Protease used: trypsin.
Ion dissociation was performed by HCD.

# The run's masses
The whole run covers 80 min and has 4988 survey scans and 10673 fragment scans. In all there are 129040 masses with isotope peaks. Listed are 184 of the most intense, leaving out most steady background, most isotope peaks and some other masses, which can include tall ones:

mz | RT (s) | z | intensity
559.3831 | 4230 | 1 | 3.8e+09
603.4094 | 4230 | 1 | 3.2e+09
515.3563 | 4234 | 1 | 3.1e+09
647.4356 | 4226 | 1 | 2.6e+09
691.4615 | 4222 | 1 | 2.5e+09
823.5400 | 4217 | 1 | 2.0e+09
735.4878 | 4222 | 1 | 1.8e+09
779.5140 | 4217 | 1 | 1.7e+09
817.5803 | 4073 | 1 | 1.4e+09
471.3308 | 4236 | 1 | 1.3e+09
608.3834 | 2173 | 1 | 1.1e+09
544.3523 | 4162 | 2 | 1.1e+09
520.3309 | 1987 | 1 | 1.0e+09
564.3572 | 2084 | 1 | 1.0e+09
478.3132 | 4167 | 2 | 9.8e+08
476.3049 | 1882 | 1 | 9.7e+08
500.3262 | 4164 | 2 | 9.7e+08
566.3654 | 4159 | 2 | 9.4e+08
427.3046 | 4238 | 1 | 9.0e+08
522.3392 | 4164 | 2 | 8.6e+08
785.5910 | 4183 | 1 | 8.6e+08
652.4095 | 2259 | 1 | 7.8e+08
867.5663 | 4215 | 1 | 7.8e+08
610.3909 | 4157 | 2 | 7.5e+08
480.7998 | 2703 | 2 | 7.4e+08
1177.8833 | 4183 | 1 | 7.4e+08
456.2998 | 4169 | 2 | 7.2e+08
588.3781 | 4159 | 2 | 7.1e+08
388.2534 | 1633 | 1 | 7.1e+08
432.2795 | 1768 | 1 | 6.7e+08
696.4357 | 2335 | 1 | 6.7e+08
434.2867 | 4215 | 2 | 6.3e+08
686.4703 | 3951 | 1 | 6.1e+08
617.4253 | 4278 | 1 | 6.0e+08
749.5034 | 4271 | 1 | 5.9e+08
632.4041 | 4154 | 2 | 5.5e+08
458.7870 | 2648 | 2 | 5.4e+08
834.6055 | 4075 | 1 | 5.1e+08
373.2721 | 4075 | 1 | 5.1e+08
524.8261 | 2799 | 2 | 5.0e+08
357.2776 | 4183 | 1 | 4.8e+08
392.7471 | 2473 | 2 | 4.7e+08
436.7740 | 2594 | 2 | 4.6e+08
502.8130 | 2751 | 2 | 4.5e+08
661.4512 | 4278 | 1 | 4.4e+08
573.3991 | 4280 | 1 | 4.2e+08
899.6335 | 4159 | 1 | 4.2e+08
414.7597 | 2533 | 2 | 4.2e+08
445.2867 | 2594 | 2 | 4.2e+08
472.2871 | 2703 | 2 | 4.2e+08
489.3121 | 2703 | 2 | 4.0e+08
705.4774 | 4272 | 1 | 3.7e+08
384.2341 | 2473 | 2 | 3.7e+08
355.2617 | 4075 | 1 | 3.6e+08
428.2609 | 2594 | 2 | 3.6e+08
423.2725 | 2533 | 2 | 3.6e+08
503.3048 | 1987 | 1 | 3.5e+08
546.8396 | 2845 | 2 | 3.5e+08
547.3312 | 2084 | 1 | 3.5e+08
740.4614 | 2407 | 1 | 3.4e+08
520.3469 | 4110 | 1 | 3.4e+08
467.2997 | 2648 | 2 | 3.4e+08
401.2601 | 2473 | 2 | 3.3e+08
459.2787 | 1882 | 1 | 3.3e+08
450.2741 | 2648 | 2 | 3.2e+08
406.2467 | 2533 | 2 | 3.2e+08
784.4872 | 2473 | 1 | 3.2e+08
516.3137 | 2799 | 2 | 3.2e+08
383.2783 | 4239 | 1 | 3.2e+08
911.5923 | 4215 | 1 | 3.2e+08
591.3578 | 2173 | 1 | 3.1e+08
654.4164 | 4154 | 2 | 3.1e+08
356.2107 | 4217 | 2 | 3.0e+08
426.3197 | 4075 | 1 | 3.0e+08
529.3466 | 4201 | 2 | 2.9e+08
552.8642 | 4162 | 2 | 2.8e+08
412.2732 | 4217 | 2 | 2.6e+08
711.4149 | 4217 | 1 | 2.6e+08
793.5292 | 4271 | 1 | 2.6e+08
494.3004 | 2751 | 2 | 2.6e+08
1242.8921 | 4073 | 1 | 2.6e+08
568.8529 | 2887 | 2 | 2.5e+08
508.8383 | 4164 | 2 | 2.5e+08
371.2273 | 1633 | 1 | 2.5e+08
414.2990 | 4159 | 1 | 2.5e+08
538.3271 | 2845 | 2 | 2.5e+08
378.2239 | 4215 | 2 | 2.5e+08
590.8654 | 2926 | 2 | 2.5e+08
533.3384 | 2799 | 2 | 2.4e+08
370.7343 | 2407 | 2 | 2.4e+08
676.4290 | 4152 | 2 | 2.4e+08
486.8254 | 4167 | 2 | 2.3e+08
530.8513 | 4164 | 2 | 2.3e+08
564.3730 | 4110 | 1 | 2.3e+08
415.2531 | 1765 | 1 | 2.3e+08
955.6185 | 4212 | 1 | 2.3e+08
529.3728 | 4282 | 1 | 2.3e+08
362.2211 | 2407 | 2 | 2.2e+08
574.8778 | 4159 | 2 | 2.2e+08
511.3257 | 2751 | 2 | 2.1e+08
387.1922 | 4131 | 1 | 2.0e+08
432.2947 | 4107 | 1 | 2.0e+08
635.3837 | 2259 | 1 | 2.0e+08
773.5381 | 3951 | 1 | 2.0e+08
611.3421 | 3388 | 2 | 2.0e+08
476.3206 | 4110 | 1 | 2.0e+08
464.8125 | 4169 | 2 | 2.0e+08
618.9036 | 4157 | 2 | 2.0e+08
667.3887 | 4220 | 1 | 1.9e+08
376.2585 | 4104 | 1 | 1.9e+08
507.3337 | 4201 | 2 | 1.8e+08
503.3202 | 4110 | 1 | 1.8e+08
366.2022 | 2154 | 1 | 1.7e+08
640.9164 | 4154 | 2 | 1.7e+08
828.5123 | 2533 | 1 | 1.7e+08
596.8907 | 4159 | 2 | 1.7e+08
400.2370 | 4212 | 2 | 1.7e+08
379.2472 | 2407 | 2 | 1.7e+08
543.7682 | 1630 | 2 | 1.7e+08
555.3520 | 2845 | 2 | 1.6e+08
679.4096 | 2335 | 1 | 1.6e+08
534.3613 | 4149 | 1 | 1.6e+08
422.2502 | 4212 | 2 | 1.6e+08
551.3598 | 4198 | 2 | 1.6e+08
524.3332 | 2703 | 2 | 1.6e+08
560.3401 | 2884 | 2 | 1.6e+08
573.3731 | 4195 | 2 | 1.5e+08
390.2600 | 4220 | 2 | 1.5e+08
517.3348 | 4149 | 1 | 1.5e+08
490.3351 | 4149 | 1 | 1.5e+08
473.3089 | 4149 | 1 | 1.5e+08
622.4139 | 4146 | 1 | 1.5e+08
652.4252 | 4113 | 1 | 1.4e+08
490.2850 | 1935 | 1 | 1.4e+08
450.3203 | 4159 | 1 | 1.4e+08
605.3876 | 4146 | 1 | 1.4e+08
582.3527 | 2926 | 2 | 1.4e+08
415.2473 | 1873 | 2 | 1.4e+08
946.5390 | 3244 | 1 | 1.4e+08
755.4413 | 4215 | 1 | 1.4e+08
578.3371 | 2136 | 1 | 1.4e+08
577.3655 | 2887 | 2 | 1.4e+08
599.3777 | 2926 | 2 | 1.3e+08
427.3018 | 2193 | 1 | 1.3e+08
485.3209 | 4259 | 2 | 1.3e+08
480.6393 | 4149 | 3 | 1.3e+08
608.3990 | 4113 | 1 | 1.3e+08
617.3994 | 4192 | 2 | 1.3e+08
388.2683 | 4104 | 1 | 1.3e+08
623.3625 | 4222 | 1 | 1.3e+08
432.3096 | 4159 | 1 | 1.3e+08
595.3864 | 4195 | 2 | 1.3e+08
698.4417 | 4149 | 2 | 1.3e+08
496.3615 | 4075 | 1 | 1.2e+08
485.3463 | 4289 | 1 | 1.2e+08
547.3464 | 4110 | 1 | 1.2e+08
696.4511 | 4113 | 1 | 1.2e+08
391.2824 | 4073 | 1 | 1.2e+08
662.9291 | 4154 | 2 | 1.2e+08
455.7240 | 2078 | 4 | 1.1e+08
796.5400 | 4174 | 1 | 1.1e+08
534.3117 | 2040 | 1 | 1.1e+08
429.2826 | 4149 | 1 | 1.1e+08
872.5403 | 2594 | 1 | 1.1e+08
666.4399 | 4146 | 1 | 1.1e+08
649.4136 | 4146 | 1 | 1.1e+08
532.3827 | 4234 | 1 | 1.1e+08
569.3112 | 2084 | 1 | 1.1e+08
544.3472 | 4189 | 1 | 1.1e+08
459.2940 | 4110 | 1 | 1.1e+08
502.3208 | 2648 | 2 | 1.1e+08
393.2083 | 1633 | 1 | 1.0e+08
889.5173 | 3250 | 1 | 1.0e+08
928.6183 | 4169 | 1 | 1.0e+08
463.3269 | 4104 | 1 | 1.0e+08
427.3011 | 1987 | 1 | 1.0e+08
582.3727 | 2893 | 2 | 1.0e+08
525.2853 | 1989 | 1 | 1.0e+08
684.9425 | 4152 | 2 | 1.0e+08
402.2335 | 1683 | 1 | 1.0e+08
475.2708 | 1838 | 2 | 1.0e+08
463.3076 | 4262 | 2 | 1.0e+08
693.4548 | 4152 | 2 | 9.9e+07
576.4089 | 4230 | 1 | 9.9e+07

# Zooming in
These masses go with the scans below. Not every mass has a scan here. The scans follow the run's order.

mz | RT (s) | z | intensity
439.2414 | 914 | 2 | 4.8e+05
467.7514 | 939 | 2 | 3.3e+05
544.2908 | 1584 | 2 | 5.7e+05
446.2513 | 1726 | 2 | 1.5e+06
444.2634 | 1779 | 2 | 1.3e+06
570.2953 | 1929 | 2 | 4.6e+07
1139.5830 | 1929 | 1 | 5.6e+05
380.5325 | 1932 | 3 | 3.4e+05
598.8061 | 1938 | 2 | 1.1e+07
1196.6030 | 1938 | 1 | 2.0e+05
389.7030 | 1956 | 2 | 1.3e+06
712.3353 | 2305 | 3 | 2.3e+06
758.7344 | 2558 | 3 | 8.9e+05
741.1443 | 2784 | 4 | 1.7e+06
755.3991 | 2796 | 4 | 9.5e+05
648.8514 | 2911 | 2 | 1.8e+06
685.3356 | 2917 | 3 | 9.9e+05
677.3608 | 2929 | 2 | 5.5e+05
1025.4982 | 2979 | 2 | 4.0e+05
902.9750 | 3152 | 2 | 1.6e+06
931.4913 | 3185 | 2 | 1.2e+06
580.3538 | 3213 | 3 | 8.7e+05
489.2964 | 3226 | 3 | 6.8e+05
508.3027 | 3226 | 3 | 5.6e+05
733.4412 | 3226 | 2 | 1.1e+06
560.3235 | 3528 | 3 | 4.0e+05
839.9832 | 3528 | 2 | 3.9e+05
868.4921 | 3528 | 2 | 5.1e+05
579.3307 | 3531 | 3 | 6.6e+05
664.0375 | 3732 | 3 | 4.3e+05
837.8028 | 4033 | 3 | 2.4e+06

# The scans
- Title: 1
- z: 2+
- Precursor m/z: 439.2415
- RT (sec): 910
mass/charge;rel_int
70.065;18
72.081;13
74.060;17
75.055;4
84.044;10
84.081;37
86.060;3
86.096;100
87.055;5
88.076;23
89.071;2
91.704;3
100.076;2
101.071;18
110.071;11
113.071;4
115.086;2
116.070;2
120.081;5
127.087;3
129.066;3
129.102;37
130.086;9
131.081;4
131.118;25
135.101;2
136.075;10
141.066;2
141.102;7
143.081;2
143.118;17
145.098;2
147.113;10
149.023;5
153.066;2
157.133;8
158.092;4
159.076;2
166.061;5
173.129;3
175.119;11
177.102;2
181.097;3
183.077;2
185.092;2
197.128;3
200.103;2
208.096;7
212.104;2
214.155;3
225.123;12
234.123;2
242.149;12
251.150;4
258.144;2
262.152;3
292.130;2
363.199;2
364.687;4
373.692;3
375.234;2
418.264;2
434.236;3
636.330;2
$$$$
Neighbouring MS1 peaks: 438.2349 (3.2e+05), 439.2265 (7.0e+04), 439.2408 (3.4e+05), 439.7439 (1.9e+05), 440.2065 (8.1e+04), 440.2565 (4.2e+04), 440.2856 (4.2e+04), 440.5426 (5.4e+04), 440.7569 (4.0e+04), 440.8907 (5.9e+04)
Best hit: LQTTATSR
Match confidence: 95%
Also possible: nothing close
Assigned peaks: [(74.060, "imm. T"), (84.044, "imm. Q-NH3"), (86.096, "imm. L/I"), (101.071, "imm. Q"), (158.092, "y1-NH3"), (175.119, "y1"), (214.155, "a2"), (225.123, "b2-NH3"), (242.149, "b2"), (262.152, "y2"), (363.199, "y3"), (373.692, "y7-H2O++"), (434.236, "y4"), (636.330, "y6")]

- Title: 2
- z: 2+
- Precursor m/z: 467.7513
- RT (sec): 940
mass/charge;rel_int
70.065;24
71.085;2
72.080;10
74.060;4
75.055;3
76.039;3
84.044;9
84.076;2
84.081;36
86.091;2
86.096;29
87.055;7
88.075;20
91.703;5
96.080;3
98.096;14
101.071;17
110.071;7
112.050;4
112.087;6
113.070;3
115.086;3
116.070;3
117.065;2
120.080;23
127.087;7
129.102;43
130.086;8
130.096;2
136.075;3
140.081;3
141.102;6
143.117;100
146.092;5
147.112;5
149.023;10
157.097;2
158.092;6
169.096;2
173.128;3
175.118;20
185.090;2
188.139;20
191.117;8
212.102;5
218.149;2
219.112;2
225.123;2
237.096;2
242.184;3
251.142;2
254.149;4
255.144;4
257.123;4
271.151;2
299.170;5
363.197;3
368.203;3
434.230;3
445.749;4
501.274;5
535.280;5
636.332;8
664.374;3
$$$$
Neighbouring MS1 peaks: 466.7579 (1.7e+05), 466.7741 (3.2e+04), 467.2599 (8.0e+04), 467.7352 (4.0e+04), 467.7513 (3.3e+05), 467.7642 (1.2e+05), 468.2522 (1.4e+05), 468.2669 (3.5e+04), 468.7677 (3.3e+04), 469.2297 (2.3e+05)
Against scan 1, this peptide measures about 57.02 Da heavier. Shared peaks include that scan's y1, y3, y4 and y6. Shifted by that mass: that scan's b2 to 299.170.
Best hit: [Carbamidomethyl]-LQTTATSR
Match confidence: 65%
Also possible: something unlisted, probability 35%
Assigned peaks: [(74.060, "imm. T"), (84.044, "imm. Q-NH3"), (86.096, "imm. L/I"), (101.071, "imm. Q"), (112.087, "imm. R-NH3"), (143.117, "a1"), (158.092, "y1-NH3"), (175.118, "y1"), (299.170, "b2"), (363.197, "y3"), (434.230, "y4"), (535.280, "y5"), (636.332, "y6")]

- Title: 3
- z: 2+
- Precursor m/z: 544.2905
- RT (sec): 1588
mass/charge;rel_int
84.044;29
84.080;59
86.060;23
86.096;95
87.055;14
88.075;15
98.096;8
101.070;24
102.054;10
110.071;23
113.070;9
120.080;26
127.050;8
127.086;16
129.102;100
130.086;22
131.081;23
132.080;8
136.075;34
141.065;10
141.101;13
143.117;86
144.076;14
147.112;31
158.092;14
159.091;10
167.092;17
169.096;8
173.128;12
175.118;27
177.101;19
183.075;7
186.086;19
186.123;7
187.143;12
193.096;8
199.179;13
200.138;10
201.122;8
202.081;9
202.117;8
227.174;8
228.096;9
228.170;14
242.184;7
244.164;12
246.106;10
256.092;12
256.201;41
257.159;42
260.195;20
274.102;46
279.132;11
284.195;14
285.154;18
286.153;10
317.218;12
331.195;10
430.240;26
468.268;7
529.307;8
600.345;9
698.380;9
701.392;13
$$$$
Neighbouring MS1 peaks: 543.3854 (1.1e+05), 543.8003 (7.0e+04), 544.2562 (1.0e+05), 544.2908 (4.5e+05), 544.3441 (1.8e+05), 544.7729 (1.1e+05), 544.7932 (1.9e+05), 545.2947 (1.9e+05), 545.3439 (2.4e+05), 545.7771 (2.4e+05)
Best hit: [Carbamidomethyl]-TDLTAVPASR
Match confidence: 65%
Also possible: something unlisted, probability 35%
Assigned peaks: [(86.096, "imm. L/I"), (131.081, "a1"), (158.092, "y1-NH3"), (175.118, "y1"), (246.106, "a2"), (256.092, "b2-H2O"), (274.102, "b2"), (430.240, "y4"), (529.307, "y5"), (600.345, "y6"), (701.392, "y7")]

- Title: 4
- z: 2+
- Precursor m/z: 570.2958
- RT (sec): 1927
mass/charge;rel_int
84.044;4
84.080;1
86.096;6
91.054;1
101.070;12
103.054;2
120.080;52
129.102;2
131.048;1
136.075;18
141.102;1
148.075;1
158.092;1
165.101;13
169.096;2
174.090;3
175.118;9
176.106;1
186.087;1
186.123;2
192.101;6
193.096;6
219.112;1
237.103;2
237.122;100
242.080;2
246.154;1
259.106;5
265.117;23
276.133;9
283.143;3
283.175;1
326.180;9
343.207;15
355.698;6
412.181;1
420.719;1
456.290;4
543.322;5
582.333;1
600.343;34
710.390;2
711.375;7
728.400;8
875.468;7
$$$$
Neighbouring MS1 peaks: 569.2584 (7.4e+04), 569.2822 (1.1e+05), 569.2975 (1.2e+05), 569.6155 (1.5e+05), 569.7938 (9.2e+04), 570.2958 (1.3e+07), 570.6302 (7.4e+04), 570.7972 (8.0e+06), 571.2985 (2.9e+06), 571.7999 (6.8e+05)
Best hit: TYFQGSLPAR
Match confidence: 99%
Also possible: nothing close
Assigned peaks: [(84.044, "imm. Q-NH3"), (86.096, "imm. L/I"), (101.070, "imm. Q"), (120.080, "imm. F"), (136.075, "imm. Y"), (141.102, "int PA-CO"), (158.092, "y1-NH3"), (169.096, "int PA"), (175.118, "y1"), (186.087, "int QG"), (237.122, "a2"), (246.154, "y2"), (265.117, "b2"), (276.133, "int FQ"), (326.180, "y3-NH3"), (343.207, "y3"), (355.698, "y7-H2O++"), (412.181, "b3"), (456.290, "y4"), (543.322, "y5"), (582.333, "y6-H2O"), (600.343, "y6"), (710.390, "y7-H2O"), (711.375, "y7-NH3"), (728.400, "y7"), (875.468, "y8")]

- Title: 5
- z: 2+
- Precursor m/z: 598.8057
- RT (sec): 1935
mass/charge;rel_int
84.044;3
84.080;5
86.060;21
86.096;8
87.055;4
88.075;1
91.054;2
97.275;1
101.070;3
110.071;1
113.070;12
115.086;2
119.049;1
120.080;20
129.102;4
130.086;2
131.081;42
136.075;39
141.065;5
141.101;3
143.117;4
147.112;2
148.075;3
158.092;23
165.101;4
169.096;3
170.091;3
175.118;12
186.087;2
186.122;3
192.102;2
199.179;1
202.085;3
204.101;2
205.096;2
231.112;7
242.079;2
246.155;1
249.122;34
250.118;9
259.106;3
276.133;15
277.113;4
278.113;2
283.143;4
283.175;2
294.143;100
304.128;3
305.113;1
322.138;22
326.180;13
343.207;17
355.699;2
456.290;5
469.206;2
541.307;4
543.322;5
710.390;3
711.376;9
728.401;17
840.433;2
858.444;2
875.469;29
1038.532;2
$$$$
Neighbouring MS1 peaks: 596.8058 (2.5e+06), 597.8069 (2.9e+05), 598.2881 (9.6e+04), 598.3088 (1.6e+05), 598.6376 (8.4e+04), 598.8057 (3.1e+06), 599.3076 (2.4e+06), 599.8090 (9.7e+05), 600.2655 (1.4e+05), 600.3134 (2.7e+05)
Compared with scan 4, the neutral mass is about 57.02 Da heavier. The peaks in common include scan 4's y1, y2, y3, y4, y5, y7 and y8. Shifted by that mass: that scan's b2 to 322.138, b3 to 469.206.
Best hit: [Carbamidomethyl]-TYFQGSLPAR
Match confidence: 85%
Also possible: something unlisted, probability 15%
Assigned peaks: [(84.044, "imm. Q-NH3"), (86.096, "imm. L/I"), (101.070, "imm. Q"), (120.080, "imm. F"), (131.081, "a1"), (136.075, "imm. Y"), (141.101, "int PA-CO"), (158.092, "y1-NH3"), (169.096, "int PA"), (175.118, "y1"), (186.087, "int QG"), (246.155, "y2"), (276.133, "int FQ"), (294.143, "a2"), (304.128, "b2-H2O"), (322.138, "b2"), (326.180, "y3-NH3"), (343.207, "y3"), (355.699, "y7-H2O++"), (456.290, "y4"), (469.206, "b3"), (543.322, "y5"), (710.390, "y7-H2O"), (711.376, "y7-NH3"), (728.401, "y7"), (858.444, "y8-NH3"), (875.469, "y8"), (1038.532, "y9")]

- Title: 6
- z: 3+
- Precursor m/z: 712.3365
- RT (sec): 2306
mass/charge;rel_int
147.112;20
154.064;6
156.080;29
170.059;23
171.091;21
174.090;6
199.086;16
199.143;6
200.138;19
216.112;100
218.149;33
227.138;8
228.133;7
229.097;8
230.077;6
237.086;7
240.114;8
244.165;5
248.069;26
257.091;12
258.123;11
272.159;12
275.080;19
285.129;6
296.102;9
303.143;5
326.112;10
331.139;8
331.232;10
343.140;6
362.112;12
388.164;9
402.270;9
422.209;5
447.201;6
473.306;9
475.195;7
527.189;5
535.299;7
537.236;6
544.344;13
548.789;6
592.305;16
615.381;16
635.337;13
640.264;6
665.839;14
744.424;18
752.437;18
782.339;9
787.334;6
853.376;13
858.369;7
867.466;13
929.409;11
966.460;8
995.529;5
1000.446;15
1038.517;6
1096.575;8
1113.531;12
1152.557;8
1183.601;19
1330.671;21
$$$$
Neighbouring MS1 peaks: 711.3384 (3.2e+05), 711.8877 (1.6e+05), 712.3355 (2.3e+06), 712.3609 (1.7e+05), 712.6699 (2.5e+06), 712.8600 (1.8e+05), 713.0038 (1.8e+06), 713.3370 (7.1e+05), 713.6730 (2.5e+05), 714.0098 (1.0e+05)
Best hit: [Carbamidomethyl]-WSSC[Carbamidomethyl]NIFSTQDHAAAAIAK
Match confidence: 65%
Also possible: something unlisted, probability 35%
Assigned peaks: [(147.112, "y1"), (200.138, "y2-H2O"), (216.112, "a1"), (218.149, "y2"), (228.133, "int NI"), (248.069, "int SC[Carbamidomethyl]"), (275.080, "int C[Carbamidomethyl]N"), (303.143, "a2"), (331.139, "b2"), (331.232, "y3"), (362.112, "int SC[Carbamidomethyl]N"), (388.164, "int C[Carbamidomethyl]NI"), (402.270, "y4"), (473.306, "y5"), (475.195, "int SC[Carbamidomethyl]NI"), (544.344, "y6"), (548.789, "y11++"), (592.305, "y12++"), (615.381, "y7"), (665.839, "y13++"), (752.437, "y8"), (858.369, "b15-H2O++"), (867.466, "y9"), (995.529, "y10"), (1096.575, "y11"), (1183.601, "y12"), (1330.671, "y13")]

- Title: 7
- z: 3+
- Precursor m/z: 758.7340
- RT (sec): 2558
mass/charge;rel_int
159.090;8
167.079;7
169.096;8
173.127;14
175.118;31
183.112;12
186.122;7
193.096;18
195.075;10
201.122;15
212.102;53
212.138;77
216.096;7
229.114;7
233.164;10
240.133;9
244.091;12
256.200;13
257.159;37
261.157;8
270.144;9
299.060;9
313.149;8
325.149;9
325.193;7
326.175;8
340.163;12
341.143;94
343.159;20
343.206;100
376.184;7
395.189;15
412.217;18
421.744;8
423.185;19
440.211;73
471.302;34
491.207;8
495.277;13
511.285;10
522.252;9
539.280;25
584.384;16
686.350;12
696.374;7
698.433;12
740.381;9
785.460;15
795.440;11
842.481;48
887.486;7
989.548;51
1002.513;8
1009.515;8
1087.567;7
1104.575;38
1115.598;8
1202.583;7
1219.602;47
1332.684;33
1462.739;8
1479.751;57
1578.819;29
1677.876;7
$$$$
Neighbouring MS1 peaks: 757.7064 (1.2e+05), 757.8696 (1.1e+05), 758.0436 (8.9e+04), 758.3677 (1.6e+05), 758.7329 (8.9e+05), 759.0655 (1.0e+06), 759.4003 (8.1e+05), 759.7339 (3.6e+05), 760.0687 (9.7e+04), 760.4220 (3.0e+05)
Best hit: [Carbamidomethyl]-AKPNEVVFLDDFGSNLKPAR
Match confidence: 75%
Also possible: something unlisted, probability 25%
Assigned peaks: [(169.096, "b3-NH3++"), (175.118, "y1"), (212.102, "int PN"), (216.096, "int NE-CO"), (233.164, "int FL-CO"), (240.133, "b2-NH3"), (244.091, "int NE"), (257.159, "b2"), (261.157, "int FL"), (325.149, "int NEV-H2O"), (341.143, "int PNE"), (343.159, "int NEV"), (343.206, "y3"), (376.184, "int FLD"), (421.744, "y8++"), (440.211, "int PNEV"), (471.302, "y4"), (495.277, "y9++"), (539.280, "int PNEVV"), (584.384, "y5"), (686.350, "int PNEVVF"), (698.433, "y6"), (740.381, "y13++"), (785.460, "y7"), (795.440, "b7"), (842.481, "y8"), (989.548, "y9"), (1009.515, "y18++"), (1104.575, "y10"), (1202.583, "y11-NH3"), (1219.602, "y11"), (1332.684, "y12"), (1479.751, "y13"), (1578.819, "y14"), (1677.876, "y15")]

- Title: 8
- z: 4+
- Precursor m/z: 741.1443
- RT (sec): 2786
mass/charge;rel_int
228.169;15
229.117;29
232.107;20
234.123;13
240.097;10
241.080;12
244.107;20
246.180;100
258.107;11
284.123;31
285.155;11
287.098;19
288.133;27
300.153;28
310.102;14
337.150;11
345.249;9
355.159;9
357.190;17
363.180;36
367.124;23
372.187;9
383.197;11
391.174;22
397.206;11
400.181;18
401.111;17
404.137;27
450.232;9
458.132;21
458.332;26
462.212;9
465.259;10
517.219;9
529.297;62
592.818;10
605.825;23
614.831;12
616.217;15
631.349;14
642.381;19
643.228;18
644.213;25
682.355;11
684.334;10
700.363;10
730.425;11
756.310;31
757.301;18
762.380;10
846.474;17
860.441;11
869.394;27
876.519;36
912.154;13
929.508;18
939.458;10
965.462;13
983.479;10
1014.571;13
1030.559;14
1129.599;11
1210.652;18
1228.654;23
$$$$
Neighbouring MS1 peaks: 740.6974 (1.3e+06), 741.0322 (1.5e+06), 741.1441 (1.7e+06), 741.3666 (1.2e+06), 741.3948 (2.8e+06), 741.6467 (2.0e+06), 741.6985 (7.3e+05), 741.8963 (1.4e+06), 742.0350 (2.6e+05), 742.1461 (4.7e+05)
Best hit: IDGNLVIRPYTPVSSDDDKGFVDLVVK
Match confidence: 90%
Also possible: nothing close
Assigned peaks: [(228.169, "y2-H2O"), (229.117, "b2"), (246.180, "y2"), (285.155, "int GNL"), (287.098, "int DGN"), (345.249, "y3"), (372.187, "a4"), (400.181, "b4"), (458.332, "y4"), (762.380, "y14++"), (860.441, "y16++"), (876.519, "y8")]

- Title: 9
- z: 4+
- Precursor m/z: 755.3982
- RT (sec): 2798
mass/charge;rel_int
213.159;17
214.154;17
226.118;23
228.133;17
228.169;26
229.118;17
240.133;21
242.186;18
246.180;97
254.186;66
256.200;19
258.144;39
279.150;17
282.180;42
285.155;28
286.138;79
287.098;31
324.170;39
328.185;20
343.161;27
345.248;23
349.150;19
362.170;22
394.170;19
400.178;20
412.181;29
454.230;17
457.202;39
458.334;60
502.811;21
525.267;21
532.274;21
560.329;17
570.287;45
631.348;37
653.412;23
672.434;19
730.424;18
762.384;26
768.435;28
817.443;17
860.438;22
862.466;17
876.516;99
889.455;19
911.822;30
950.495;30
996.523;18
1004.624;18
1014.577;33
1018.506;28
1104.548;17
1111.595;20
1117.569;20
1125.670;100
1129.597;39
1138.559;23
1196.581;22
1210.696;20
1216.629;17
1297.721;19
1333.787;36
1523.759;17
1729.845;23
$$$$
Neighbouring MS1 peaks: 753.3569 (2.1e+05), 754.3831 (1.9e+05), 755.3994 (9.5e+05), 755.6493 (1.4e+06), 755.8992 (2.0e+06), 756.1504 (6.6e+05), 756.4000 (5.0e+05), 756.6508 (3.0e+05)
Relative to scan 8, the neutral mass is about 57.02 Da heavier. The peaks in common include scan 8's y2, y3, y4, y8, y14++ and y16++. Shifted by that mass: scan 8's b2 to 286.138, b4 to 457.202.
Best hit: [Carbamidomethyl]-IDGNLVIRPYTPVSSDDDKGFVDLVVK
Match confidence: 75%
Also possible: something unlisted, probability 25%
Assigned peaks: [(228.169, "y2-H2O"), (246.180, "y2"), (258.144, "a2"), (285.155, "int GNL"), (286.138, "b2"), (287.098, "int DGN"), (328.185, "int VDL"), (343.161, "b3"), (345.248, "y3"), (362.170, "int PYT"), (457.202, "b4"), (458.334, "y4"), (502.811, "y9++"), (560.329, "y10++"), (570.287, "b5"), (672.434, "y6"), (762.384, "y14++"), (860.438, "y16++"), (876.516, "y8"), (911.822, "y25+++"), (950.495, "b17++"), (1004.624, "y9"), (1216.629, "y22-NH3++"), (1523.759, "y14")]

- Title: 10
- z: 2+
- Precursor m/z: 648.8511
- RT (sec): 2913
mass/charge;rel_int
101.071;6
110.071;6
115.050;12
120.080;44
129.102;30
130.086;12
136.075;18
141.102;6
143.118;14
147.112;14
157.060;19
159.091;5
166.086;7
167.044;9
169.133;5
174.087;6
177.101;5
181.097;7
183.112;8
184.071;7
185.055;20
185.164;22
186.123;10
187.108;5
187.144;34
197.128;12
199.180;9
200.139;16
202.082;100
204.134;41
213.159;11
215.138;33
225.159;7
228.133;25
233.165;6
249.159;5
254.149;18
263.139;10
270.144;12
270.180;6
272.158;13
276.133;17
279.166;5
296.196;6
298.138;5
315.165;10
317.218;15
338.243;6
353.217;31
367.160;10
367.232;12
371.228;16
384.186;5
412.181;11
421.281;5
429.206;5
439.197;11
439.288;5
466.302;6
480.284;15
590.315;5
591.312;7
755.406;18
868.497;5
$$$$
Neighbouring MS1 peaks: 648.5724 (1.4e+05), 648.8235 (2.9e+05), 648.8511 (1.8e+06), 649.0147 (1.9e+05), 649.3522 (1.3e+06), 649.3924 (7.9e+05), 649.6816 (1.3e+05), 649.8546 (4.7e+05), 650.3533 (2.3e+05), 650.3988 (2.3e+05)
Best hit: SNLNIFQYIGK
Match confidence: 99%
Also possible: nothing close
Assigned peaks: [(101.071, "imm. Q"), (120.080, "imm. F"), (129.102, "y1-H2O"), (130.086, "y1-NH3"), (136.075, "imm. Y"), (147.112, "y1"), (174.087, "a2"), (184.071, "b2-H2O"), (185.055, "b2-NH3"), (186.123, "y2-H2O"), (187.108, "y2-NH3"), (200.139, "int NL-CO"), (202.082, "b2"), (204.134, "y2"), (228.133, "int NL"), (276.133, "int FQ"), (298.138, "b3-NH3"), (315.165, "b3"), (317.218, "y3"), (412.181, "b4-NH3"), (429.206, "b4"), (439.197, "int FQY"), (480.284, "y4"), (591.312, "y5-NH3"), (755.406, "y6"), (868.497, "y7")]

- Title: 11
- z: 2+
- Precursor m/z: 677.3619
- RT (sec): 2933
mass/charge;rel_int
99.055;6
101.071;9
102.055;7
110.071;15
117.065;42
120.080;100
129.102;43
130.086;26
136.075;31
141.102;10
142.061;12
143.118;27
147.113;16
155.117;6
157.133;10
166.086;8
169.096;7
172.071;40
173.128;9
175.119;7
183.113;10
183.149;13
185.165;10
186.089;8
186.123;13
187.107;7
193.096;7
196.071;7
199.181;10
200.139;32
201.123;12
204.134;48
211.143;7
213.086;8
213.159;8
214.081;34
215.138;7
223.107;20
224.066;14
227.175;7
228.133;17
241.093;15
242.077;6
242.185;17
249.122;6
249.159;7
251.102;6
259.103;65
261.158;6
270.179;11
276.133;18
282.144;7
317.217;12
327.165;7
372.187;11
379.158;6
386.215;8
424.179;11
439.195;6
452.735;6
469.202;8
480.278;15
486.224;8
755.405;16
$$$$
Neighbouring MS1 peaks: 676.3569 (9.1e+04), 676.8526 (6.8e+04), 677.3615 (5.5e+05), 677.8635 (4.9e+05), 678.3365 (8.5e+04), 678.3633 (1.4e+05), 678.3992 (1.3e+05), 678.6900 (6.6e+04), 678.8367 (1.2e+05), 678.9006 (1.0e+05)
Against scan 10, the neutral mass is about 57.02 Da heavier. Shared peaks include that scan's y1, y2, y3, y4 and y6. Moved by the same mass: that scan's b2 to 259.103, b3 to 372.187, b4 to 486.224.
Best hit: [Carbamidomethyl]-SNLNIFQYIGK
Match confidence: 70%
Also possible: something unlisted, probability 30%
Assigned peaks: [(101.071, "imm. Q"), (117.065, "a1"), (120.080, "imm. F"), (129.102, "y1-H2O"), (130.086, "y1-NH3"), (136.075, "imm. Y"), (147.113, "y1"), (186.123, "y2-H2O"), (187.107, "y2-NH3"), (200.139, "int NL-CO"), (204.134, "y2"), (228.133, "int NL"), (241.093, "b2-H2O"), (242.077, "b2-NH3"), (259.103, "b2"), (261.158, "int IF"), (276.133, "int FQ"), (317.217, "y3"), (372.187, "b3"), (439.195, "int FQY"), (469.202, "b4-NH3"), (480.278, "y4"), (486.224, "b4"), (755.405, "y6")]

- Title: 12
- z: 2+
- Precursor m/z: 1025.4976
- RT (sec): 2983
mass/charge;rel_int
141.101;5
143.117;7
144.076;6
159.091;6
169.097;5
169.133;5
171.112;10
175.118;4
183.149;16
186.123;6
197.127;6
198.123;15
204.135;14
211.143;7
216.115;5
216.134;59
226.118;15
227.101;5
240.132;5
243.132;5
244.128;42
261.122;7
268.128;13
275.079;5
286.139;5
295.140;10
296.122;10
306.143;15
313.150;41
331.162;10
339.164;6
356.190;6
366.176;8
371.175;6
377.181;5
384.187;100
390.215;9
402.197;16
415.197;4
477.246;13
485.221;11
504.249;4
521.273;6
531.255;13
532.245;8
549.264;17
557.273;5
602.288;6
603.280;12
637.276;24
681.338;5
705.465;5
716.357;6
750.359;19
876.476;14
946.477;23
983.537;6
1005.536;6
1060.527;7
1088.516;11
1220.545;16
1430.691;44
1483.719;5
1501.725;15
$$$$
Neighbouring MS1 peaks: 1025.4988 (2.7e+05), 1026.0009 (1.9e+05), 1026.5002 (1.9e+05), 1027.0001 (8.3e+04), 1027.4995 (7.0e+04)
Best hit: [Carbamidomethyl]-SVSAFAPIC[Carbamidomethyl]NPVLC[Carbamidomethyl]SWGK
Match confidence: 65%
Also possible: something unlisted, probability 35%
Assigned peaks: [(141.101, "int AP-CO"), (159.091, "imm. W"), (169.097, "int AP"), (169.133, "int PV-CO"), (183.149, "int PI-CO"), (186.123, "y2-H2O"), (197.127, "int PV"), (204.135, "y2"), (211.143, "int PI"), (216.134, "a2"), (226.118, "b2-H2O"), (244.128, "b2"), (275.079, "int C[Carbamidomethyl]N"), (306.143, "int SAF"), (313.150, "b3-H2O"), (331.162, "b3"), (371.175, "int PIC[Carbamidomethyl]"), (377.181, "int SAFA"), (384.187, "b4-H2O"), (390.215, "y3"), (402.197, "b4"), (477.246, "y4"), (521.273, "a5"), (531.255, "b5-H2O"), (549.264, "b5"), (557.273, "int PVLC[Carbamidomethyl]S"), (602.288, "b6-H2O"), (637.276, "y5"), (681.338, "int PIC[Carbamidomethyl]NPV"), (750.359, "y6"), (946.477, "y8"), (1060.527, "y9"), (1220.545, "y10"), (1430.691, "y12"), (1483.719, "y13-H2O"), (1501.725, "y13")]

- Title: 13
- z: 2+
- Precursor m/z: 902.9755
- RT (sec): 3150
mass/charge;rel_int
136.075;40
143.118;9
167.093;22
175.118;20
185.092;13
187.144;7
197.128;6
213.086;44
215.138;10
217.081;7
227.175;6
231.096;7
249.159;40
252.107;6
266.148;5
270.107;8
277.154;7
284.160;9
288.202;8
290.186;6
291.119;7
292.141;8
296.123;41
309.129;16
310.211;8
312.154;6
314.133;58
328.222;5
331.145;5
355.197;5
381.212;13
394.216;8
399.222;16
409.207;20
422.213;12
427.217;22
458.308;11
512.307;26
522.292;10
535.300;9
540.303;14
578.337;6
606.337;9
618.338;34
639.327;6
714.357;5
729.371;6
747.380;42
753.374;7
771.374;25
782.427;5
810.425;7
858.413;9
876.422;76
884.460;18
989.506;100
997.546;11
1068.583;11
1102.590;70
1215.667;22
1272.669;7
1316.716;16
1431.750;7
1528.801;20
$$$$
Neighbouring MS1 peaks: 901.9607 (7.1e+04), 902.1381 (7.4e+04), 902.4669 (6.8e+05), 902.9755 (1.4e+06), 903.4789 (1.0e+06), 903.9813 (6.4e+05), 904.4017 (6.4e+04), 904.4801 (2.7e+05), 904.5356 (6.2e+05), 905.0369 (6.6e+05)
Best hit: YLPDTLLLEEC[Carbamidomethyl]GLLR
Match confidence: 99%
Also possible: nothing close
Assigned peaks: [(136.075, "imm. Y"), (175.118, "y1"), (185.092, "int PD-CO"), (187.144, "int TL-CO"), (197.128, "int TL-H2O"), (213.086, "int PD"), (215.138, "int TL"), (217.081, "int DT"), (227.175, "int LL"), (249.159, "a2"), (277.154, "b2"), (288.202, "y2"), (296.123, "int PDT-H2O"), (310.211, "int TLL-H2O"), (314.133, "int PDT"), (328.222, "int TLL"), (331.145, "int C[Carbamidomethyl]GL"), (427.217, "int LPDT"), (458.308, "y4"), (540.303, "int PDTLL"), (618.338, "y5"), (729.371, "y6-H2O"), (747.380, "y6"), (858.413, "y7-H2O"), (876.422, "y7"), (989.506, "y8"), (1102.590, "y9"), (1215.667, "y10"), (1316.716, "y11"), (1431.750, "y12"), (1528.801, "y13")]

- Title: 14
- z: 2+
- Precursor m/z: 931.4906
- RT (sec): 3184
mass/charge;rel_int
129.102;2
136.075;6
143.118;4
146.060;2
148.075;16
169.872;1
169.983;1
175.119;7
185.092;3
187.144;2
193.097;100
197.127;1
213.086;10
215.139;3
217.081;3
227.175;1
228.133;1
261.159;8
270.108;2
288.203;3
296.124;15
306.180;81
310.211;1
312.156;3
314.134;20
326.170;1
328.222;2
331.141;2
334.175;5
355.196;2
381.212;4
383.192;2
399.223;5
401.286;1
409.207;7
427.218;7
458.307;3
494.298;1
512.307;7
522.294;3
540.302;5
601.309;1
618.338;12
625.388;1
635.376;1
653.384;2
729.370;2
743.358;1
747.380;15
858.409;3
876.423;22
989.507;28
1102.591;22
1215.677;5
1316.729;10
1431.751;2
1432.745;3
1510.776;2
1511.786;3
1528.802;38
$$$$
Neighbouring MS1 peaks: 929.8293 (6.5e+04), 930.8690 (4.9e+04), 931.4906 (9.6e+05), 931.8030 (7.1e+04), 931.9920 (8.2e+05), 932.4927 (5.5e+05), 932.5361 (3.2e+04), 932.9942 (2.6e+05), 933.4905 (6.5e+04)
Compared with scan 13, the neutral mass is about 57.03 Da heavier. Shared peaks include that scan's y6, y7, y8, y9, y10, y11, y12 and y13. Moved by the same mass: that scan's b2 to 334.175.
Best hit: [Carbamidomethyl]-YLPDTLLLEEC[Carbamidomethyl]GLLR
Match confidence: 65%
Also possible: something unlisted, probability 35%
Assigned peaks: [(136.075, "imm. Y"), (175.119, "y1"), (185.092, "int PD-CO"), (187.144, "int TL-CO"), (193.097, "a1"), (197.127, "int TL-H2O"), (213.086, "int PD"), (215.139, "int TL"), (217.081, "int DT"), (227.175, "int LL"), (288.203, "y2"), (296.124, "int PDT-H2O"), (306.180, "a2"), (310.211, "int TLL-H2O"), (314.134, "int PDT"), (326.170, "int LPD"), (328.222, "int TLL"), (331.141, "int C[Carbamidomethyl]GL"), (334.175, "b2"), (401.286, "y3"), (427.218, "int LPDT"), (458.307, "y4"), (540.302, "int PDTLL"), (601.309, "y5-NH3"), (618.338, "y5"), (653.384, "int PDTLLL"), (729.370, "y6-H2O"), (747.380, "y6"), (858.409, "y7-H2O"), (876.423, "y7"), (989.507, "y8"), (1102.591, "y9"), (1215.677, "y10"), (1316.729, "y11"), (1431.751, "y12"), (1432.745, "y12 isotope"), (1511.786, "y13-NH3"), (1528.802, "y13")]

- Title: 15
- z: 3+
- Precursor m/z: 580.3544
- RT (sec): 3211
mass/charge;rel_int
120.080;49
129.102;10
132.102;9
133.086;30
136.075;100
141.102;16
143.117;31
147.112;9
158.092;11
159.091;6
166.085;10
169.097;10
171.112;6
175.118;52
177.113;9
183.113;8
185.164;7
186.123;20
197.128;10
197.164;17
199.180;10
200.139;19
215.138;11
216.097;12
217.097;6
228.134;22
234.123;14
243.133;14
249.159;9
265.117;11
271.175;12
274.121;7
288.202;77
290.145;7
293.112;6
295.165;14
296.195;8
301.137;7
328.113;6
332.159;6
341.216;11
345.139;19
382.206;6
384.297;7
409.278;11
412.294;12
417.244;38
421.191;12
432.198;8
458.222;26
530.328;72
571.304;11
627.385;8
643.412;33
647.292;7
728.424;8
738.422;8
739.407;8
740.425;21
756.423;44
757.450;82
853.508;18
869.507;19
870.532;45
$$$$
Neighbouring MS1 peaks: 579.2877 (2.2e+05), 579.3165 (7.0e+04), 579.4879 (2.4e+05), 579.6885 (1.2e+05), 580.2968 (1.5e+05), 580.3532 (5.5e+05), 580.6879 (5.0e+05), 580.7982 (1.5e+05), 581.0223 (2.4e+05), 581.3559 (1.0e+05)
Best hit: [Carbamidomethyl]-KIISQEILNLIELR
Match confidence: 90%
Also possible: nothing close
Assigned peaks: [(141.102, "b2-H2O++"), (158.092, "y1-NH3"), (175.118, "y1"), (186.123, "b1"), (200.139, "int LN-CO"), (215.138, "int EI-CO"), (216.097, "int SQ"), (228.134, "int LN"), (243.133, "int EI"), (271.175, "y2-NH3"), (288.202, "y2"), (341.216, "int ILN"), (345.139, "int SQE"), (384.297, "a3"), (412.294, "b3"), (417.244, "y3"), (458.222, "int ISQE"), (530.328, "y4"), (627.385, "b5"), (643.412, "y5"), (728.424, "a6"), (740.425, "y6-NH3"), (756.423, "b6"), (757.450, "y6"), (853.508, "y7-NH3"), (869.507, "b7"), (870.532, "y7")]

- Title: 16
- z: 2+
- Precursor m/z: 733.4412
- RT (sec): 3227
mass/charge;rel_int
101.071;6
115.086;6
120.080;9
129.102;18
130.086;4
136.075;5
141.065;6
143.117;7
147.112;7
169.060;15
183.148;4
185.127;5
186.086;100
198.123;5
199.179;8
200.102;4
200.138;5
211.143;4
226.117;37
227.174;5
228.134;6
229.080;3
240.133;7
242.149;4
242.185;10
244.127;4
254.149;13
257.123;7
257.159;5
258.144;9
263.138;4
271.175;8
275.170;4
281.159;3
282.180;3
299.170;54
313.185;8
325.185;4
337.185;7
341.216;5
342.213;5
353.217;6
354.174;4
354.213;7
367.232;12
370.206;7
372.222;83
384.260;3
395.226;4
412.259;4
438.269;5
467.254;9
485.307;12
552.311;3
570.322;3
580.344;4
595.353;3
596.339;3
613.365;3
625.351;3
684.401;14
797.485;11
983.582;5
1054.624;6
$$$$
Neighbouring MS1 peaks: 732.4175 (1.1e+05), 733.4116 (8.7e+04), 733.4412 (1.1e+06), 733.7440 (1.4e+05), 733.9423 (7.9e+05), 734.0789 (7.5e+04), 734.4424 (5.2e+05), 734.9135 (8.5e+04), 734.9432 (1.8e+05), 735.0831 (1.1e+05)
Best hit: ANLIASVLAQIPQK
Match confidence: 99%
Also possible: nothing close
Assigned peaks: [(101.071, "imm. Q"), (129.102, "y1-H2O"), (130.086, "y1-NH3"), (147.112, "y1"), (169.060, "b2-NH3"), (183.148, "int IP-CO"), (185.127, "int IA"), (186.086, "b2"), (198.123, "int PQ-CO"), (199.179, "int LI-CO"), (200.102, "int AQ"), (200.138, "int NL-CO"), (211.143, "int IP"), (226.117, "int PQ"), (227.174, "int LI"), (228.134, "int NL"), (242.149, "int QI"), (257.159, "y2-H2O"), (258.144, "y2-NH3"), (271.175, "a3"), (275.170, "y2"), (281.159, "b3-H2O"), (299.170, "b3"), (313.185, "int LAQ"), (341.216, "int NLI"), (354.213, "y3-H2O"), (372.222, "y3"), (395.226, "b4-NH3"), (485.307, "y4"), (552.311, "b6-H2O"), (570.322, "b6"), (596.339, "y5-NH3"), (613.365, "y5"), (684.401, "y6"), (797.485, "y7"), (983.582, "y9"), (1054.624, "y10")]

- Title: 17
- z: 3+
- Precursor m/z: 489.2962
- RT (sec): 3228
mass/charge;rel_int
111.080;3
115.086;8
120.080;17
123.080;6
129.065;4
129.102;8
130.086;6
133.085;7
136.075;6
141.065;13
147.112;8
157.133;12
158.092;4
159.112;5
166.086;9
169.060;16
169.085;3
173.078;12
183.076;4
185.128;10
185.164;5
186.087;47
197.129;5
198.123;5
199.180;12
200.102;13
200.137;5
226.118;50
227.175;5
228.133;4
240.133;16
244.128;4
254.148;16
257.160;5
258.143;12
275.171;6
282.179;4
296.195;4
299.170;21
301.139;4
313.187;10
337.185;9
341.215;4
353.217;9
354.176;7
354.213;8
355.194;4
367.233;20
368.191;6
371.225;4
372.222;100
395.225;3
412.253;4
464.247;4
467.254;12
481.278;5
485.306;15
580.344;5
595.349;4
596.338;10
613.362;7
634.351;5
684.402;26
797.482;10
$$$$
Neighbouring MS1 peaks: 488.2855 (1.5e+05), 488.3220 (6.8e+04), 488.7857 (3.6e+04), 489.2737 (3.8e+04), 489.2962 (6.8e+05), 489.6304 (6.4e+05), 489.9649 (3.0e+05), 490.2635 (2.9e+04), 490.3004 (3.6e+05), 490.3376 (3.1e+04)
Same neutral mass as scan 16, at another charge and at about the same time. Shared peaks include that scan's b3, y1, y2, y3, y4, y5, y6 and y7.
Best hit: ANLIASVLAQIPQK
Match confidence: 99%
Also possible: nothing close
Assigned peaks: [(129.102, "y1-H2O"), (130.086, "y1-NH3"), (147.112, "y1"), (157.133, "int IA-CO"), (158.092, "a2"), (169.060, "b2-NH3"), (185.128, "int IA"), (186.087, "b2"), (198.123, "int PQ-CO"), (199.180, "int LI-CO"), (200.102, "int AQ"), (200.137, "int NL-CO"), (226.118, "int PQ"), (227.175, "int LI"), (228.133, "int NL"), (257.160, "y2-H2O"), (258.143, "y2-NH3"), (275.171, "y2"), (299.170, "b3"), (313.187, "int LAQ"), (341.215, "int NLI"), (354.213, "y3-H2O"), (355.194, "y3-NH3"), (371.225, "int IASV"), (372.222, "y3"), (395.225, "b4-NH3"), (412.253, "b4"), (485.306, "y4"), (596.338, "y5-NH3"), (613.362, "y5"), (684.402, "y6"), (797.482, "y7")]

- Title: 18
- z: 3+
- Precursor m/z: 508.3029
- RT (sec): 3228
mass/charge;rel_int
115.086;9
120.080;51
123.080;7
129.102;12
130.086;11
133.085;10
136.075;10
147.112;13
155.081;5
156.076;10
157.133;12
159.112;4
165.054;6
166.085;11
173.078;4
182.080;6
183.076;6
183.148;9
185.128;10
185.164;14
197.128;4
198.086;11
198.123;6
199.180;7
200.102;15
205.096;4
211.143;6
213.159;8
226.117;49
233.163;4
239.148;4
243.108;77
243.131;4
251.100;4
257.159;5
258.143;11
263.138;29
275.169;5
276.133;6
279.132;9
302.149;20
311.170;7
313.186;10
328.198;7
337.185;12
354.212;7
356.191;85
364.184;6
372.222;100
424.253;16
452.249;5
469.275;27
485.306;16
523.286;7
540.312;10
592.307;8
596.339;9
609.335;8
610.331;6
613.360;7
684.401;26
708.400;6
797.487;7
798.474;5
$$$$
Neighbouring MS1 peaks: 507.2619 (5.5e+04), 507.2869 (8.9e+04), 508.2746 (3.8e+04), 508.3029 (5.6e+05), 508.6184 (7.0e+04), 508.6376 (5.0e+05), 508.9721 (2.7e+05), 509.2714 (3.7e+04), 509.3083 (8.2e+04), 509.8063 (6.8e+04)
Against scan 16, the neutral mass is about 57.02 Da heavier. Recurring here: that scan's y1, y2, y3, y4, y5, y6 and y7. Moved by the same mass: scan 16's b2 to 243.108, b3 to 356.191.
Best hit: [Carbamidomethyl]-ANLIASVLAQIPQK
Match confidence: 70%
Also possible: something unlisted, probability 30%
Assigned peaks: [(129.102, "y1-H2O"), (130.086, "y1-NH3"), (147.112, "y1"), (157.133, "int IA-CO"), (183.148, "int IP-CO"), (185.128, "int IA"), (185.164, "int VL-CO"), (198.123, "int PQ-CO"), (200.102, "int AQ"), (211.143, "int IP"), (213.159, "int VL"), (226.117, "int PQ"), (243.108, "b2"), (257.159, "y2-H2O"), (258.143, "y2-NH3"), (275.169, "y2"), (313.186, "int LAQ"), (328.198, "a3"), (354.212, "y3-H2O"), (356.191, "b3"), (372.222, "y3"), (452.249, "b4-NH3"), (469.275, "b4"), (485.306, "y4"), (523.286, "b5-NH3"), (540.312, "b5"), (596.339, "y5-NH3"), (609.335, "b6-H2O"), (613.360, "y5"), (684.401, "y6"), (708.400, "b7-H2O"), (797.487, "y7")]

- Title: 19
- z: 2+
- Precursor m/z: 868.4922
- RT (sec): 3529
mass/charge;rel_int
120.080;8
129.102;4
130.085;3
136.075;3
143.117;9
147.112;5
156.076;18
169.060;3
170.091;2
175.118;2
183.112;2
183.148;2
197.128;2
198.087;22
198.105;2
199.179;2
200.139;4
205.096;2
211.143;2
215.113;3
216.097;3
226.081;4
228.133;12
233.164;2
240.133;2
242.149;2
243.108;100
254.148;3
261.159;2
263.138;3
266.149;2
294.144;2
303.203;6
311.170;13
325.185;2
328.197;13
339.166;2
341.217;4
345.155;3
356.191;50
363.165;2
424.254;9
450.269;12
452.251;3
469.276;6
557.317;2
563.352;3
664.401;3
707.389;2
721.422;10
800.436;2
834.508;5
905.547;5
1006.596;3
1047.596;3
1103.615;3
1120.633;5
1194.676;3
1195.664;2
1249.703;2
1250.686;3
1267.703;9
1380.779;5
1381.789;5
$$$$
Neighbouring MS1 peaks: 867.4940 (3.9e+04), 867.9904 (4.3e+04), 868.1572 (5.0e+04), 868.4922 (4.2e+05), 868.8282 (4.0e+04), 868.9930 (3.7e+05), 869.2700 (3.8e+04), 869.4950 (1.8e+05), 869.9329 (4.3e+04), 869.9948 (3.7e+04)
Best hit: [Carbamidomethyl]-ANIIFNTALGTIFGVK
Match confidence: 70%
Also possible: something unlisted, probability 30%
Assigned peaks: [(120.080, "imm. F"), (129.102, "y1-H2O"), (130.085, "y1-NH3"), (147.112, "y1"), (198.087, "int NT-H2O"), (200.139, "int NI-CO"), (205.096, "int FG"), (215.113, "a2"), (216.097, "int NT"), (226.081, "b2-NH3"), (228.133, "int NI"), (233.164, "int IF-CO"), (242.149, "int ALG"), (243.108, "b2"), (261.159, "int IF"), (303.203, "y3"), (328.197, "a3"), (339.166, "b3-NH3"), (341.217, "int NII"), (345.155, "int FNT-H2O"), (356.191, "b3"), (363.165, "int FNT"), (450.269, "y4"), (452.251, "b4-NH3"), (469.276, "b4"), (563.352, "y5"), (664.401, "y6"), (721.422, "y7"), (834.508, "y8"), (905.547, "y9"), (1006.596, "y10"), (1103.615, "y11-NH3"), (1120.633, "y11"), (1250.686, "y12-NH3"), (1267.703, "y12"), (1380.779, "y13"), (1381.789, "y13 isotope")]

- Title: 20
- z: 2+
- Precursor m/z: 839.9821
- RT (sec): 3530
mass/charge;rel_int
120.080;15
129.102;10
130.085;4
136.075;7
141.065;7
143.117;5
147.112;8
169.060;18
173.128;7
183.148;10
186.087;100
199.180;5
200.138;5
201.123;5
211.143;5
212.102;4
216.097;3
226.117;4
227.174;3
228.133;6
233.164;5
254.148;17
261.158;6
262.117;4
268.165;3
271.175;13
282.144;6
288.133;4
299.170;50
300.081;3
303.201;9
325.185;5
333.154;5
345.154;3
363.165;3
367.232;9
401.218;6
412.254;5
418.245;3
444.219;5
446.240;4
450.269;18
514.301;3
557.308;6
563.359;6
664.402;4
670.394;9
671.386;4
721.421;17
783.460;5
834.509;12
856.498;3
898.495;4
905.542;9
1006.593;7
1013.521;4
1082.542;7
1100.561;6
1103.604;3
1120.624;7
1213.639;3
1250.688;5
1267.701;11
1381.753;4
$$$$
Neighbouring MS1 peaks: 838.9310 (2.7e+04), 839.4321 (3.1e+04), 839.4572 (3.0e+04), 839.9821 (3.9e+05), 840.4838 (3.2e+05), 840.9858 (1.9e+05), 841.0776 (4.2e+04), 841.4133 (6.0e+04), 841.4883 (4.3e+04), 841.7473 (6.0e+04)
Best hit: ANIIFNTALGTIFGVK
Match confidence: 99%
Also possible: nothing close
Assigned peaks: [(120.080, "imm. F"), (129.102, "y1-H2O"), (130.085, "y1-NH3"), (147.112, "y1"), (169.060, "b2-NH3"), (186.087, "b2"), (199.180, "int II-CO"), (200.138, "int NI-CO"), (216.097, "int NT"), (227.174, "int II"), (228.133, "int NI"), (233.164, "int IF-CO"), (261.158, "int IF"), (262.117, "int FN"), (271.175, "a3"), (282.144, "b3-NH3"), (299.170, "b3"), (303.201, "y3"), (345.154, "int FNT-H2O"), (363.165, "int FNT"), (412.254, "b4"), (450.269, "y4"), (664.402, "y6"), (721.421, "y7"), (834.509, "y8"), (905.542, "y9"), (1006.593, "y10"), (1103.604, "y11-NH3"), (1120.624, "y11"), (1267.701, "y12")]

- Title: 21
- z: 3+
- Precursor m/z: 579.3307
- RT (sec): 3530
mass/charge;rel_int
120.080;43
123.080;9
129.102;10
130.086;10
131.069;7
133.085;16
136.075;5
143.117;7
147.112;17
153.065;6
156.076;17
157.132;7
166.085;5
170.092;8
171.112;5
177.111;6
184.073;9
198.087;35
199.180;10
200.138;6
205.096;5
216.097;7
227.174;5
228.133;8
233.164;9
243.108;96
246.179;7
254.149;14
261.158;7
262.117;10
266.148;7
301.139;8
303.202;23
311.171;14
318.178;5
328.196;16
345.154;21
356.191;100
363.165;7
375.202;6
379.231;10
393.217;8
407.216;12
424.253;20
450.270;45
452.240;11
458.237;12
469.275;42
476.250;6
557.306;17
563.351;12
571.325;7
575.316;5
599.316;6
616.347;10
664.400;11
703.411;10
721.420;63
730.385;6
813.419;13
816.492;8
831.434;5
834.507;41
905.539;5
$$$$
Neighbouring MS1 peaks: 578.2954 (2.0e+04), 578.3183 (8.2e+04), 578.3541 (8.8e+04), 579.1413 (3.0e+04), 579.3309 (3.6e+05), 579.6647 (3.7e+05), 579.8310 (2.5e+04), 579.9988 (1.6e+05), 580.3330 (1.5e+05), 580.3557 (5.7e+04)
Relative to scan 20, this peptide measures about 57.02 Da heavier. Recurring here: scan 20's y1, y3, y4, y6, y7, y8 and y9. Moved by the same mass: scan 20's b2 to 243.108, b3 to 356.191, b4 to 469.275.
Best hit: [Carbamidomethyl]-ANIIFNTALGTIFGVK
Match confidence: 75%
Also possible: something unlisted, probability 25%
Assigned peaks: [(120.080, "imm. F"), (129.102, "y1-H2O"), (130.086, "y1-NH3"), (143.117, "int LG-CO"), (147.112, "y1"), (171.112, "int LG"), (198.087, "int NT-H2O"), (199.180, "int II-CO"), (200.138, "int NI-CO"), (205.096, "int FG"), (216.097, "int NT"), (227.174, "int II"), (228.133, "int NI"), (233.164, "int IF-CO"), (243.108, "b2"), (246.179, "y2"), (261.158, "int IF"), (262.117, "int FN"), (303.202, "y3"), (318.178, "int IFG"), (328.196, "a3"), (345.154, "int FNT-H2O"), (356.191, "b3"), (363.165, "int FNT"), (375.202, "int IFN"), (450.270, "y4"), (469.275, "b4"), (476.250, "int IFNT"), (563.351, "y5"), (599.316, "b5-NH3"), (616.347, "b5"), (664.400, "y6"), (703.411, "y7-H2O"), (721.420, "y7"), (730.385, "b6"), (813.419, "b7-H2O"), (816.492, "y8-H2O"), (831.434, "b7"), (834.507, "y8"), (905.539, "y9")]

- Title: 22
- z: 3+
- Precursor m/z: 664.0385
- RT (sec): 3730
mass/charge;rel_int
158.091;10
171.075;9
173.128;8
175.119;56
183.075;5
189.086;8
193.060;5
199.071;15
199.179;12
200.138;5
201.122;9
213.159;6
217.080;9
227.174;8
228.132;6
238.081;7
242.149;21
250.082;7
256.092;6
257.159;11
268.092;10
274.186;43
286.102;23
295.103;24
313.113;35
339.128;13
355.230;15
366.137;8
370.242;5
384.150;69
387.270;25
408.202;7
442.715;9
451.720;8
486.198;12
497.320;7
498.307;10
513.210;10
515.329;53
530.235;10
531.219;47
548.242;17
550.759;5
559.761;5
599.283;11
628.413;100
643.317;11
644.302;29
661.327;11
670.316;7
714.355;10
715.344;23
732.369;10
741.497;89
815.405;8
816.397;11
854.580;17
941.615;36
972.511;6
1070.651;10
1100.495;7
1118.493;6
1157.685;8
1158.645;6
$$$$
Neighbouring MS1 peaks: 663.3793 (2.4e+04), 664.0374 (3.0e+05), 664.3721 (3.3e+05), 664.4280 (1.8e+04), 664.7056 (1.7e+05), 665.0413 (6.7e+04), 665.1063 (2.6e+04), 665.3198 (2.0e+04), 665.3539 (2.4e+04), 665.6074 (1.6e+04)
Best hit: none found

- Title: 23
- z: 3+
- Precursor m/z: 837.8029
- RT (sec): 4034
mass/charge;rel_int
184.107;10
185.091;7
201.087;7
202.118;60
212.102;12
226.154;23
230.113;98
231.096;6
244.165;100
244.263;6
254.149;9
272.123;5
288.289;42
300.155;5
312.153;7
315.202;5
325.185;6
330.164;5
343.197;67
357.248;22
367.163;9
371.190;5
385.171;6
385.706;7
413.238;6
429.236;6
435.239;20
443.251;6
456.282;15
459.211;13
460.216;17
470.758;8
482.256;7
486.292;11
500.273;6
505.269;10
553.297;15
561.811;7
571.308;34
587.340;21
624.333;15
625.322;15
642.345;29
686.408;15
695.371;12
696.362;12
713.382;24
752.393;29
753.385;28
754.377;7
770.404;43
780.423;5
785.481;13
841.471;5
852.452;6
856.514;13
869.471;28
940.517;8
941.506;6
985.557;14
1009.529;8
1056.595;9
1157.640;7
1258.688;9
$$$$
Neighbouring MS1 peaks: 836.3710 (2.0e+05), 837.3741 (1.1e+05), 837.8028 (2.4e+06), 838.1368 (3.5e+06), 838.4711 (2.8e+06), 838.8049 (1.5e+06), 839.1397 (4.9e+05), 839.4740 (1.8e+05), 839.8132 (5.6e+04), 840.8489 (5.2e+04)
Best hit: [Carbamidomethyl]-TALLDAAGVASLLTTAEAVVTEIPK
Match confidence: 70%
Also possible: something unlisted, probability 30%
Assigned peaks: [(201.087, "int AE"), (202.118, "a2"), (212.102, "b2-H2O"), (226.154, "y2-H2O"), (230.113, "b2"), (231.096, "int TE"), (244.165, "y2"), (272.123, "int AEA"), (300.155, "int LDA"), (312.153, "int VTE-H2O"), (315.202, "a3"), (325.185, "b3-H2O"), (330.164, "int VTE"), (343.197, "b3"), (357.248, "y3"), (371.190, "int LDAA"), (413.238, "int ALLD"), (429.236, "int VVTE"), (443.251, "int VTEI"), (456.282, "b4"), (486.292, "y4"), (553.297, "b5-H2O"), (571.308, "b5"), (587.340, "y5"), (624.333, "b6-H2O"), (642.345, "b6"), (686.408, "y6"), (695.371, "b7-H2O"), (713.382, "b7"), (752.393, "b8-H2O"), (770.404, "b8"), (785.481, "y7"), (856.514, "y8"), (869.471, "b9"), (940.517, "b10"), (985.557, "y9"), (1009.529, "b11-H2O"), (1056.595, "y10"), (1157.640, "y11"), (1258.688, "y12")]

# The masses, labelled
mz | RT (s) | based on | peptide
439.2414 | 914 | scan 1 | LQTTATSR
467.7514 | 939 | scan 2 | [Carbamidomethyl]-LQTTATSR (uncertain)
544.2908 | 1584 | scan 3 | [Carbamidomethyl]-TDLTAVPASR (uncertain)
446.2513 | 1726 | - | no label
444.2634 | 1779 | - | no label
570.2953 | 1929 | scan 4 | TYFQGSLPAR
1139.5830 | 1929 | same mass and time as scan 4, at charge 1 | TYFQGSLPAR
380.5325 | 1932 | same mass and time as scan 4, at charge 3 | TYFQGSLPAR
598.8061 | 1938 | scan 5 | [Carbamidomethyl]-TYFQGSLPAR
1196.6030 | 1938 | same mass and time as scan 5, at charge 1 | [Carbamidomethyl]-TYFQGSLPAR
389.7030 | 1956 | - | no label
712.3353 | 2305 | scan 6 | [Carbamidomethyl]-WSSC[Carbamidomethyl]NIFSTQDHAAAAIAK (uncertain)
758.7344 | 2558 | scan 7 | [Carbamidomethyl]-AKPNEVVFLDDFGSNLKPAR (uncertain)
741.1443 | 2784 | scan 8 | IDGNLVIRPYTPVSSDDDKGFVDLVVK
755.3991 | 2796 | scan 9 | [Carbamidomethyl]-IDGNLVIRPYTPVSSDDDKGFVDLVVK (uncertain)
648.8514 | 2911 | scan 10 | SNLNIFQYIGK
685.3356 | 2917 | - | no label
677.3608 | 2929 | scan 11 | [Carbamidomethyl]-SNLNIFQYIGK (uncertain)
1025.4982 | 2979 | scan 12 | [Carbamidomethyl]-SVSAFAPIC[Carbamidomethyl]NPVLC[Carbamidomethyl]SWGK (uncertain)
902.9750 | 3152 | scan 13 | YLPDTLLLEEC[Carbamidomethyl]GLLR
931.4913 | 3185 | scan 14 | [Carbamidomethyl]-YLPDTLLLEEC[Carbamidomethyl]GLLR (uncertain)
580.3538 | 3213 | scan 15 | [Carbamidomethyl]-KIISQEILNLIELR
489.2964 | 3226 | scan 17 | ANLIASVLAQIPQK
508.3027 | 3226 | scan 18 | [Carbamidomethyl]-ANLIASVLAQIPQK (uncertain)
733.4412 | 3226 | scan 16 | ANLIASVLAQIPQK
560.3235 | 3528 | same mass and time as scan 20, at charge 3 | ANIIFNTALGTIFGVK
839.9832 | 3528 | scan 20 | ANIIFNTALGTIFGVK
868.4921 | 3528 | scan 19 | [Carbamidomethyl]-ANIIFNTALGTIFGVK (uncertain)
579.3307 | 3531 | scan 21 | [Carbamidomethyl]-ANIIFNTALGTIFGVK (uncertain)
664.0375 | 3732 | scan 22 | no label
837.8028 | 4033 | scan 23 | [Carbamidomethyl]-TALLDAAGVASLLTTAEAVVTEIPK (uncertain)